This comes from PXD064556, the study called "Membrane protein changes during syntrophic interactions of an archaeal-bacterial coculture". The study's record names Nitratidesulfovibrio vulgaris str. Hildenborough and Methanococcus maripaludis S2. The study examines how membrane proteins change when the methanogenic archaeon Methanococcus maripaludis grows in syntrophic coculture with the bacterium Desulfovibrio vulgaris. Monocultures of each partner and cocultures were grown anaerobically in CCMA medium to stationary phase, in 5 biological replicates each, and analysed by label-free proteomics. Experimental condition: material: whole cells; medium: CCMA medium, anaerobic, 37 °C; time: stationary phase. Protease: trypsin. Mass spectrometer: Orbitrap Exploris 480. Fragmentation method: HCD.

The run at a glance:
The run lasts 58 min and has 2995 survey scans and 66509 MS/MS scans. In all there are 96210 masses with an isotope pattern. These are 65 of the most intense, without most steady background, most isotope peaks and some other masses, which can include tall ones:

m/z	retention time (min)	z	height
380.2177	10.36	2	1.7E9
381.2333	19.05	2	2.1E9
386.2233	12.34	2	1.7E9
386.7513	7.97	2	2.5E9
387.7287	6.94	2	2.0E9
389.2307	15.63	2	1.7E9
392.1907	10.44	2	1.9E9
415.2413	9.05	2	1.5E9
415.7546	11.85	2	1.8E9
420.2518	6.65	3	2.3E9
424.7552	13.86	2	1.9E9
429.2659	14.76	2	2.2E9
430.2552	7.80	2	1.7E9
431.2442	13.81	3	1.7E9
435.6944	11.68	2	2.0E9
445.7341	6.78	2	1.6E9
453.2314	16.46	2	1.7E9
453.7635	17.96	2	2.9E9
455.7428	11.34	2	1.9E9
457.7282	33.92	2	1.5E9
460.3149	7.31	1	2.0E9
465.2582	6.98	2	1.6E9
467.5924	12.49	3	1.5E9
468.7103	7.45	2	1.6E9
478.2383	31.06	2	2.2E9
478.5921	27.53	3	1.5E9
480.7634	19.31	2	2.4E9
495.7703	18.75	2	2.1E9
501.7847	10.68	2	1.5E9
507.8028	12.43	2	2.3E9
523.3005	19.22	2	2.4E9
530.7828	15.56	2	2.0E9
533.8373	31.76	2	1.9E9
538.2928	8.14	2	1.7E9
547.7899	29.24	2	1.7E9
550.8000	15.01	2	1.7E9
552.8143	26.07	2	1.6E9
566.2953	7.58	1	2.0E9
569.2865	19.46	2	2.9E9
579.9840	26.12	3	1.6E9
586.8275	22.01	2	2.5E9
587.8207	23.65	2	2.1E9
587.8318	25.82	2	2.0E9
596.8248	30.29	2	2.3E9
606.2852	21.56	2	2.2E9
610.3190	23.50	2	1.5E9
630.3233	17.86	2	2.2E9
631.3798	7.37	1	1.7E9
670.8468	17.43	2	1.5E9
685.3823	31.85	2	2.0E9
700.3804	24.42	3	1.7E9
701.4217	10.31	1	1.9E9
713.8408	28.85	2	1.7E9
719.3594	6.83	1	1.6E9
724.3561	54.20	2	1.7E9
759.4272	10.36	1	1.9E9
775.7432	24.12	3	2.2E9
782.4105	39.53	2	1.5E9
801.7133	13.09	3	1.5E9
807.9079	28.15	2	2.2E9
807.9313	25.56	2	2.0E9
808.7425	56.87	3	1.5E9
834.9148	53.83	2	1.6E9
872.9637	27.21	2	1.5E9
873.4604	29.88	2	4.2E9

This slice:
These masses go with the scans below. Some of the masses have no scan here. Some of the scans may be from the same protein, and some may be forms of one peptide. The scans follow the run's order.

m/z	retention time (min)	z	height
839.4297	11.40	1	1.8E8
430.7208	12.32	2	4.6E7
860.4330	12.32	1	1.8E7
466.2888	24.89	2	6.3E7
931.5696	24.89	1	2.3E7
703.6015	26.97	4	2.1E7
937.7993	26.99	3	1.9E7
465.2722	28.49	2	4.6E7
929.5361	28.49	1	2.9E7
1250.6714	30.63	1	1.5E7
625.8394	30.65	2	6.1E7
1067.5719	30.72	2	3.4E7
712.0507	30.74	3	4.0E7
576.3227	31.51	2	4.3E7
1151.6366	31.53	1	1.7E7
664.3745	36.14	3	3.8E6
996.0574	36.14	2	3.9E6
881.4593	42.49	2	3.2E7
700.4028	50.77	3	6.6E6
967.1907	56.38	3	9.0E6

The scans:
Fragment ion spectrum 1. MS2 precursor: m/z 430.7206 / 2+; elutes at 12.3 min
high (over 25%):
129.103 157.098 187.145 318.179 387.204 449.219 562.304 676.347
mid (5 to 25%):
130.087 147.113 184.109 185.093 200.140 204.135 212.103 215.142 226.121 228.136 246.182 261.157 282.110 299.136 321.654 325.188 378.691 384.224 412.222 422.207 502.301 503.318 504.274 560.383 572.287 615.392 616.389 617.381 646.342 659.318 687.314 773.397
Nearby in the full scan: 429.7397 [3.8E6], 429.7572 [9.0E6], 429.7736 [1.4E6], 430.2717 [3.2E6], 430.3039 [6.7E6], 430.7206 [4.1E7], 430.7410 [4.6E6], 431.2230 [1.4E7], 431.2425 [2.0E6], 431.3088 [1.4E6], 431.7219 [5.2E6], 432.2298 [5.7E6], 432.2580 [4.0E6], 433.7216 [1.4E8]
Leading candidate: SPNIMGGGK (confidence 0.99)
Fragment matches: y1 = 147.11, y2 = 204.14, y3 = 261.16, y4 = 318.18, y5 = 449.22, y6 = 562.30, y7 = 676.35, y8 = 773.40, y8²⁺ = 387.20, b2 = 185.09, b3 = 299.14, b4 = 412.22, y1-H2O = 129.10, y1-NH3 = 130.09, y7-NH3 = 659.32, y8-NH3²⁺ = 378.69, b3-NH3 = 282.11, a2 = 157.10, a4 = 384.22, prec-NH3²⁺ = 422.21, int(PN-CO) = 184.11, int(NI-CO) = 200.14, int(PN) = 212.10, int(NI) = 228.14, int(PNI) = 325.19

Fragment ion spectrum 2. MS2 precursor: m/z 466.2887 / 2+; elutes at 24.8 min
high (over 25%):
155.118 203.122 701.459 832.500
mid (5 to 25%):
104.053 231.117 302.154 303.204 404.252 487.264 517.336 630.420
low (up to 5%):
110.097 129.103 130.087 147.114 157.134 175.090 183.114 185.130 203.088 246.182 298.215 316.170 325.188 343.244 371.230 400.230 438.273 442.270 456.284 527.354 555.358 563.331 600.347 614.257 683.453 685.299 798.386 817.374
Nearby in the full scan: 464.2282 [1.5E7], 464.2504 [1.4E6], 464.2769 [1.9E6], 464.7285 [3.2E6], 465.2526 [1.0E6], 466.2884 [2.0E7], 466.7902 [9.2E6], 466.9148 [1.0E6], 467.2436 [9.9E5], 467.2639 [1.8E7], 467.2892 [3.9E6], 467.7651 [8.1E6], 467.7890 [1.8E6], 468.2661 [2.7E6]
Leading candidate: VMAIITGVK (confidence 0.99)
Fragment matches: y1 = 147.11, y2 = 246.18, y3 = 303.20, y4 = 404.25, y5 = 517.34, y6 = 630.42, y7 = 701.46, y8 = 832.50, b2 = 231.12, b3 = 302.15, y1-H2O = 129.10, y1-NH3 = 130.09, y7-H2O = 683.45, a2 = 203.12, int(AI-CO) = 157.13, int(MA-CO) = 175.09, int(AI) = 185.13, int(MA) = 203.09, int(AII) = 298.22, int(MAI) = 316.17, int(ITGV) = 371.23, immonium M = 104.05

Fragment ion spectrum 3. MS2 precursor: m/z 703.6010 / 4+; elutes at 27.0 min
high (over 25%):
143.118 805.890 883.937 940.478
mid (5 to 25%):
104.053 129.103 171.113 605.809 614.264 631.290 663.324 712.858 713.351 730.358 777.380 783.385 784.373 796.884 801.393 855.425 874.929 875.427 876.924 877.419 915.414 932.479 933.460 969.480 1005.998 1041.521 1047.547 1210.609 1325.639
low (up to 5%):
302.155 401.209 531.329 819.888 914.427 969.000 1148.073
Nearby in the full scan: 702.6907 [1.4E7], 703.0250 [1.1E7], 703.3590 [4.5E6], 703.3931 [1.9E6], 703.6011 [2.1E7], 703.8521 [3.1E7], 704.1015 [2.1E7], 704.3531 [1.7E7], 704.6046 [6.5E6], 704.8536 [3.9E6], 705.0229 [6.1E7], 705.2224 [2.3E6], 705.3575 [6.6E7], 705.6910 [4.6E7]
Leading candidate: AVMTNGGVAMIGVGEVDYDTKGDRVEK (confidence 0.99)
Fragment matches: y4 = 531.33, y9 = 1047.55, y10 = 1210.61, y10²⁺ = 605.81, y11 = 1325.64, y11²⁺ = 663.32, y12²⁺ = 712.86, y13²⁺ = 777.38, y14²⁺ = 805.89, y15²⁺ = 855.43, y16²⁺ = 883.94, y17²⁺ = 940.48, y18²⁺ = 1006.00, y19²⁺ = 1041.52, y22²⁺ = 1148.07, b2 = 171.11, b3 = 302.16, b7 = 631.29, b8 = 730.36, b9 = 801.39, y1-H2O = 129.10, y14-H2O²⁺ = 796.88, y16-H2O²⁺ = 874.93, y16-NH3²⁺ = 875.43, b7-NH3 = 614.26, b9-H2O = 783.39, b9-NH3 = 784.37, b10-H2O = 914.43, b10-NH3 = 915.41, a2 = 143.12, immonium M = 104.05

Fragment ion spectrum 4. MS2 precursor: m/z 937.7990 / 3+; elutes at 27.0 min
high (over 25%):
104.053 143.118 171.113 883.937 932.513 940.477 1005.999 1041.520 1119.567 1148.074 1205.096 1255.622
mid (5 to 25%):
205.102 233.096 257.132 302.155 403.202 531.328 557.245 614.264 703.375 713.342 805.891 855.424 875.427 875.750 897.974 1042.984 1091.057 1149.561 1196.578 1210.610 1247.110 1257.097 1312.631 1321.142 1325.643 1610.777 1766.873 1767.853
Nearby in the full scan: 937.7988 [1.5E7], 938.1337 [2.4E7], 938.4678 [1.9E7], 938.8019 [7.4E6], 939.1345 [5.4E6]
Same neutral mass as scan 3, at another charge and at about the same time. Recurring here: that scan's y11, y14²⁺, y15²⁺, y16²⁺, y17²⁺, y18²⁺, y19²⁺ and y22²⁺.
Leading candidate: AVMTNGGVAMIGVGEVDYDTKGDRVEK (confidence 0.99)
Fragment matches: y4 = 531.33, y6 = 703.38, y8 = 932.51, y10 = 1210.61, y11 = 1325.64, y14 = 1610.78, y14²⁺ = 805.89, y15²⁺ = 855.42, y16 = 1766.87, y16²⁺ = 883.94, y17²⁺ = 940.48, y18²⁺ = 1006.00, y19²⁺ = 1041.52, y20²⁺ = 1091.06, y21²⁺ = 1119.57, y22²⁺ = 1148.07, y23²⁺ = 1205.10, y24²⁺ = 1255.62, y25²⁺ = 1321.14, b2 = 171.11, b3 = 302.16, b4 = 403.20, y16-NH3²⁺ = 875.43, y23-NH3²⁺ = 1196.58, y24-NH3²⁺ = 1247.11, y25-NH3²⁺ = 1312.63, b6-NH3 = 557.25, b7-NH3 = 614.26, a2 = 143.12, int(MT-CO) = 205.10, int(MT) = 233.10, immonium M = 104.05

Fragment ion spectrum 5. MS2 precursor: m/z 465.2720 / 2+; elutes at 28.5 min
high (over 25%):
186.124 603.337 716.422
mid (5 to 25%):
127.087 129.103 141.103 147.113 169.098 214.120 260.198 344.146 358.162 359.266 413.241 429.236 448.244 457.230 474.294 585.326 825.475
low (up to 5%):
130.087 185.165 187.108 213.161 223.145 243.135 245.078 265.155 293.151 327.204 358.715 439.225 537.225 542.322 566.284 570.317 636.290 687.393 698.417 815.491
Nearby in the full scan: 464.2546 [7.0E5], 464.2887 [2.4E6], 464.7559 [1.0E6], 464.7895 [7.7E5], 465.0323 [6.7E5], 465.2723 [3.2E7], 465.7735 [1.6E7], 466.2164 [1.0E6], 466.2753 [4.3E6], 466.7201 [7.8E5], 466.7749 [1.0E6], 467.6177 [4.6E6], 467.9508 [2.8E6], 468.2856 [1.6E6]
Leading candidate: NVLEDVIK (confidence 0.99)
Fragment matches: y1 = 147.11, y2 = 260.20, y3 = 359.27, y4 = 474.29, y5 = 603.34, y6 = 716.42, y6²⁺ = 358.72, y7 = 815.49, b2 = 214.12, b3 = 327.20, y1-H2O = 129.10, y1-NH3 = 130.09, y5-H2O = 585.33, y6-H2O = 698.42, b4-NH3 = 439.23, a2 = 186.12, int(VL-CO) = 185.17, int(VL) = 213.16, int(LE) = 243.14, int(ED) = 245.08, int(EDV) = 344.15, int(LED) = 358.16, int(VLED) = 457.23

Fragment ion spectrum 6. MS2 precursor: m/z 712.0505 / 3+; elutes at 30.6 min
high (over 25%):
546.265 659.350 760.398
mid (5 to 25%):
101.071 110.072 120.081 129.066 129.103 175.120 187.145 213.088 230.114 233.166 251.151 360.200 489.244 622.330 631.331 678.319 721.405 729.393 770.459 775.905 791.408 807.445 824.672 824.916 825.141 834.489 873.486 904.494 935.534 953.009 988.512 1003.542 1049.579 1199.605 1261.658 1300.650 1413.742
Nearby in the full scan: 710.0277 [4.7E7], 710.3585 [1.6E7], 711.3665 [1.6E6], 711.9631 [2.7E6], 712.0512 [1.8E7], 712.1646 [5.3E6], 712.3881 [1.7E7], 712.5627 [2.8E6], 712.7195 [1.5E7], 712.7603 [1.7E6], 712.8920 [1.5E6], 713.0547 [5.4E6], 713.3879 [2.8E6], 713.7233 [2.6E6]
Leading candidate: GATGALIHITGGPDLTLGEANR (confidence 0.99)
Fragment matches: y1 = 175.12, y3 = 360.20, y4 = 489.24, y5 = 546.27, y6 = 659.35, y7 = 760.40, y8 = 873.49, y9 = 988.51, y12 = 1199.61, y13 = 1300.65, y14 = 1413.74, y15²⁺ = 775.91, y19²⁺ = 953.01, y20²⁺ = 1003.54, b2 = 129.07, b3 = 230.11, b8 = 721.41, b9 = 834.49, b10 = 935.53, b12 = 1049.58, b14 = 1261.66, b14²⁺ = 631.33, b14-H2O²⁺ = 622.33, b16-H2O²⁺ = 729.39, a2 = 101.07, int(PD) = 213.09, int(IH) = 251.15, immonium H = 110.07

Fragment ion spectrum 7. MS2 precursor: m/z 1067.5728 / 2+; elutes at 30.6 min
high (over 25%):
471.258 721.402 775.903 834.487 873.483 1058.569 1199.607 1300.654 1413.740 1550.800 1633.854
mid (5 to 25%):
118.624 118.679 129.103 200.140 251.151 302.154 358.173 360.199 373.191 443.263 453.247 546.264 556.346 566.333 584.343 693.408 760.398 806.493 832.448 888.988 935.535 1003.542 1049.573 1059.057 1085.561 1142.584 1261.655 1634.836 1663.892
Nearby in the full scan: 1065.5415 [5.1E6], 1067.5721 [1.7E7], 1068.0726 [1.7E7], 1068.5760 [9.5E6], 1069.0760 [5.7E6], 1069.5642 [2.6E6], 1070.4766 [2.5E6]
Same neutral mass as scan 6, in a different charge state and at about the same time. The peaks in common include scan 6's y5, y7, y8, y12, y13, y14, y15²⁺ and y20²⁺.
Leading candidate: GATGALIHITGGPDLTLGEANR (confidence 0.99)
Fragment matches: y3 = 360.20, y5 = 546.26, y7 = 760.40, y8 = 873.48, y10 = 1085.56, y11 = 1142.58, y12 = 1199.61, y13 = 1300.65, y14 = 1413.74, y15 = 1550.80, y15²⁺ = 775.90, y16 = 1663.89, y16²⁺ = 832.45, y17²⁺ = 888.99, y20²⁺ = 1003.54, b5 = 358.17, b6 = 471.26, b7 = 584.34, b8 = 721.40, b9 = 834.49, b10 = 935.54, b12 = 1049.57, b14 = 1261.66, b6-H2O = 453.25, b7-H2O = 566.33, a6 = 443.26, a7 = 556.35, a8 = 693.41, a9 = 806.49, prec-H2O²⁺ = 1058.57, prec-NH3²⁺ = 1059.06, int(IH) = 251.15

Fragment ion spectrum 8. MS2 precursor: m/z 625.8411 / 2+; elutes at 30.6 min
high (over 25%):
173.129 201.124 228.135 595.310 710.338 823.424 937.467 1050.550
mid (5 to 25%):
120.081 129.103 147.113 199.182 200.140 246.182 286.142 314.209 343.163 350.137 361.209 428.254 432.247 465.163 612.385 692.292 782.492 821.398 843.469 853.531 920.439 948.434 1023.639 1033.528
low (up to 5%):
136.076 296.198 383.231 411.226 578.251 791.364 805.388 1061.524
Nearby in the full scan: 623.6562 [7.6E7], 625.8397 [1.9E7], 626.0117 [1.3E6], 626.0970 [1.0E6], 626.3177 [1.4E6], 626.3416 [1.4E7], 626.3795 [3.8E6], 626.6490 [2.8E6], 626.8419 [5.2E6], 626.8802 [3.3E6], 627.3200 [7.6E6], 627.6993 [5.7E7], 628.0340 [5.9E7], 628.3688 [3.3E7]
Leading candidate: SLINIDYADVK (confidence 0.99)
Fragment matches: y1 = 147.11, y2 = 246.18, y3 = 361.21, y4 = 432.25, y5 = 595.31, y6 = 710.34, y7 = 823.42, y8 = 937.47, y9 = 1050.55, b2 = 201.12, b3 = 314.21, b4 = 428.25, y1-H2O = 129.10, y8-NH3 = 920.44, y9-NH3 = 1033.53, b3-H2O = 296.20, b4-NH3 = 411.23, a2 = 173.13, int(IN-CO) = 200.14, int(IN) = 228.14, int(ADV) = 286.14, int(NID) = 343.16, int(DYA) = 350.14, int(DYAD) = 465.16, immonium Y = 136.08

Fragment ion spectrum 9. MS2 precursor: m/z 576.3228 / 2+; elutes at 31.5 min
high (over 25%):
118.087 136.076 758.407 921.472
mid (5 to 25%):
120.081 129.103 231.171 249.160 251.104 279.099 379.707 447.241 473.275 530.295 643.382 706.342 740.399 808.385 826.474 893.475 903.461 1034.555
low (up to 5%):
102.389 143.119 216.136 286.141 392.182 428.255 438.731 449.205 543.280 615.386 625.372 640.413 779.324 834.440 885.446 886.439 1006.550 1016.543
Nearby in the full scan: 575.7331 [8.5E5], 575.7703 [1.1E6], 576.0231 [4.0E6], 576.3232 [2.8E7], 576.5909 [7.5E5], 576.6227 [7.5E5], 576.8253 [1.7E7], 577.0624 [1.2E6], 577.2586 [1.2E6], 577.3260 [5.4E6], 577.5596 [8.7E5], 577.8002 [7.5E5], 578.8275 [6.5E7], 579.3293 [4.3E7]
Leading candidate: SKGSLGIDYIV (confidence 0.99)
Fragment matches: y1 = 118.09, y2 = 231.17, b2 = 216.14, b5 = 473.28, b6 = 530.30, b7 = 643.38, b8 = 758.41, b8²⁺ = 379.71, b9 = 921.47, b10 = 1034.56, b7-H2O = 625.37, b8-H2O = 740.40, b9-H2O = 903.46, b10-H2O = 1016.54, a7 = 615.39, a9 = 893.48, int(DY-CO) = 251.10, int(DY) = 279.10, int(GID) = 286.14, int(IDY) = 392.18, int(GIDY) = 449.21, immonium Y = 136.08

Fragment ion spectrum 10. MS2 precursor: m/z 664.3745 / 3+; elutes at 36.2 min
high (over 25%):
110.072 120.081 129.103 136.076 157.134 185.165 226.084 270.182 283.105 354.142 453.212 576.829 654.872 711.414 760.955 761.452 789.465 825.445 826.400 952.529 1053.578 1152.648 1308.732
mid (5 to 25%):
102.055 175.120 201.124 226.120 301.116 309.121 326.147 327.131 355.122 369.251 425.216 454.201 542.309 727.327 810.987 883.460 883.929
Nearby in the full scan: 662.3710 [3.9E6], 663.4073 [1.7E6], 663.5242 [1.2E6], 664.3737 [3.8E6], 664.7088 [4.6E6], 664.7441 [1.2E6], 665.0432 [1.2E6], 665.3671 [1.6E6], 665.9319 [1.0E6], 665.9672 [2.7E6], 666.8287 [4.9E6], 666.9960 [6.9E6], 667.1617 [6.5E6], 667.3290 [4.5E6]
Leading candidate: ENGAVVIGVVTYPFKIER (confidence 0.99)
Fragment matches: y1 = 175.12, y6 = 789.47, y7 = 952.53, y8 = 1053.58, y9 = 1152.65, y9²⁺ = 576.83, y11 = 1308.73, y11²⁺ = 654.87, y12²⁺ = 711.41, y13²⁺ = 760.96, b3 = 301.12, b2-H2O = 226.08, b3-H2O = 283.11, b4-H2O = 354.14, b5-H2O = 453.21, a1 = 102.06, int(VT) = 201.12, int(AVV) = 270.18, int(VVIG) = 369.25, immonium F = 120.08, immonium Y = 136.08, y13²⁺+i = 761.45

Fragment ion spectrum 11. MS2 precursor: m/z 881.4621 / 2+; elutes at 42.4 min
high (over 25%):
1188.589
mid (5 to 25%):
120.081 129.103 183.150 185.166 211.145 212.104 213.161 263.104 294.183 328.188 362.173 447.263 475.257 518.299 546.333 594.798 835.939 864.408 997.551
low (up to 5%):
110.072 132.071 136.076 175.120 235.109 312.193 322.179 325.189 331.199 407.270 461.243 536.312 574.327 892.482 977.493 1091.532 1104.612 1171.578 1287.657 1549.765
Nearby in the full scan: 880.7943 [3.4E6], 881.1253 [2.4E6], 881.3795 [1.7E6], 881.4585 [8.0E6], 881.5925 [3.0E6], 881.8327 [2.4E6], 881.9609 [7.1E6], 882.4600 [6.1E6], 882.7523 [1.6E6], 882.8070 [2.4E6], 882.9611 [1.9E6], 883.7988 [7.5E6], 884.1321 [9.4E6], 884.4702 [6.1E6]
Leading candidate: LVDFVPNLPMNEAFR (confidence 0.99)
Fragment matches: y1 = 175.12, y7 = 864.41, y8 = 977.49, y9 = 1091.53, y10 = 1188.59, y10²⁺ = 594.80, y11 = 1287.66, y13 = 1549.77, b2 = 213.16, b3 = 328.19, b4 = 475.26, b5 = 574.33, a2 = 185.17, a4 = 447.26, a5 = 546.33, int(LP-CO) = 183.15, int(LP) = 211.15, int(PN) = 212.10, int(DF-CO) = 235.11, int(DF) = 263.10, int(PNL) = 325.19, int(VDF) = 362.17, int(VDFV) = 461.24, immonium F = 120.08

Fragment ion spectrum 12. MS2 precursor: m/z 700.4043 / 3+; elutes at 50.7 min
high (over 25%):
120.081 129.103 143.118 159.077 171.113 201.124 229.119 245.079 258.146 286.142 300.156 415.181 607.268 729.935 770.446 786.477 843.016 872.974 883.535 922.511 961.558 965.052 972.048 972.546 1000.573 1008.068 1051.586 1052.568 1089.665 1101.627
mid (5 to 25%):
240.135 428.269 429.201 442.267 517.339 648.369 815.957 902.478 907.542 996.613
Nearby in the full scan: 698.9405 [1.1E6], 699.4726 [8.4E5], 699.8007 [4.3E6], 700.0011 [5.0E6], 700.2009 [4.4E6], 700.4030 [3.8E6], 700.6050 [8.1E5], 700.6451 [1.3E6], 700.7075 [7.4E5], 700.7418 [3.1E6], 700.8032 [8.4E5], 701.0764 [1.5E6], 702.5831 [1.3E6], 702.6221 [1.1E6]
Leading candidate: VADEIIAQAVKGITETISLK (confidence 0.90)
Fragment matches: y9 = 961.56, y10 = 1089.67, y14²⁺ = 729.94, y15²⁺ = 786.48, y16²⁺ = 843.02, y17²⁺ = 907.54, y18²⁺ = 965.05, y19²⁺ = 1000.57, b2 = 171.11, b3 = 286.14, b4 = 415.18, y1-H2O = 129.10, a2 = 143.12, a3 = 258.15, int(IS) = 201.12, int(DE) = 245.08, int(ADEI) = 429.20

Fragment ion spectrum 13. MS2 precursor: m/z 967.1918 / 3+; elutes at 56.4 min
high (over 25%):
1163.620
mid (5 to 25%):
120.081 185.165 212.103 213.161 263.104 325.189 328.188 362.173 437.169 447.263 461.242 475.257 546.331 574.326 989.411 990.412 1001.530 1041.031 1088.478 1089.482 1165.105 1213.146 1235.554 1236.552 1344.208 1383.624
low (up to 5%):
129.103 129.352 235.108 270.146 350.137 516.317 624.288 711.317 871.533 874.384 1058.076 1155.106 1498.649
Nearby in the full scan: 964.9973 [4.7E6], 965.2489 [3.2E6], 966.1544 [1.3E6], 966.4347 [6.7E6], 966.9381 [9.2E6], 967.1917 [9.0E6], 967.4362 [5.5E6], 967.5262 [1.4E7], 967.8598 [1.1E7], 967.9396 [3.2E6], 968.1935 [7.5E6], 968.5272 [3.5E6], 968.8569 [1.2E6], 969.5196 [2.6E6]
Relative to scan 11, this peptide measures about 1137.64 Da heavier. Recurring here: scan 11's b2, b3, b4 and b5. Moved by the same mass, divided by the ion's charge: scan 11's y10²⁺ to 1163.62 (y21²⁺ here).
Leading candidate: LVDFVPNLPMNEAFRVADEIIAQAVK (confidence 0.90)
Fragment matches: y5 = 516.32, y8 = 871.53, y18²⁺ = 1001.53, y19²⁺ = 1058.08, y21²⁺ = 1163.62, y22²⁺ = 1213.15, y24²⁺ = 1344.21, b2 = 213.16, b3 = 328.19, b4 = 475.26, b5 = 574.33, y1-H2O = 129.10, y21-NH3²⁺ = 1155.11, a2 = 185.17, a4 = 447.26, a5 = 546.33, int(PN) = 212.10, int(DF-CO) = 235.11, int(DF) = 263.10, int(PNL) = 325.19, int(VDF) = 362.17, int(VDFV) = 461.24, immonium F = 120.08
Likely also present: ISSFDFFVDYSGSMAMK (2+), giving y6 = 624.29, y7 = 711.32, y8 = 874.38, y9 = 989.41, y10 = 1088.48, y11 = 1235.55

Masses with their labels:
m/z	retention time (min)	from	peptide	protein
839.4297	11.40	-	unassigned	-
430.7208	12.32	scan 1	SPNIMGGGK	ftsz2
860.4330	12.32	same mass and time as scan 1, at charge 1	SPNIMGGGK	ftsz2
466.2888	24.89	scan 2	VMAIITGVK	ftsz2
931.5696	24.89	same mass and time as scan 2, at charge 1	VMAIITGVK	ftsz2
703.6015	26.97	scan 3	AVMTNGGVAMIGVGEVDYDTKGDRVEK	ftsz2
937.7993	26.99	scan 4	AVMTNGGVAMIGVGEVDYDTKGDRVEK	ftsz2
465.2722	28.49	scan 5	NVLEDVIK	ftsz2
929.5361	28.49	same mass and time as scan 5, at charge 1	NVLEDVIK	ftsz2
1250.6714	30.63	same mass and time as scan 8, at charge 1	SLINIDYADVK	ftsz2
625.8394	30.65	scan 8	SLINIDYADVK	ftsz2
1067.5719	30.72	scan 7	GATGALIHITGGPDLTLGEANR	ftsz2
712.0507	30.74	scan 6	GATGALIHITGGPDLTLGEANR	ftsz2
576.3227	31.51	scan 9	SKGSLGIDYIV	ftsz2
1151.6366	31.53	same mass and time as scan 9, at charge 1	SKGSLGIDYIV	ftsz2
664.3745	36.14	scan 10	ENGAVVIGVVTYPFKIER	ftsz2
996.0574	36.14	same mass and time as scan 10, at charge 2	ENGAVVIGVVTYPFKIER	ftsz2
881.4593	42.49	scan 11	LVDFVPNLPMNEAFR	ftsz2
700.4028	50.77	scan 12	VADEIIAQAVKGITETISLK	ftsz2
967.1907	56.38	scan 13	LVDFVPNLPMNEAFRVADEIIAQAVK	ftsz2

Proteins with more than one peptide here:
- Scans 1, 2, 3, 4, 5, 6, 7, 8, 9, 10, 11, 12 and 13: 11 peptides of Cell division protein FtsZ (ftsz2, Q6LX52, Methanococcus maripaludis). These scans cover residues 103-110, 139-156, 184-256, 273-294, 325-342 and 355-365 of its 365 residues.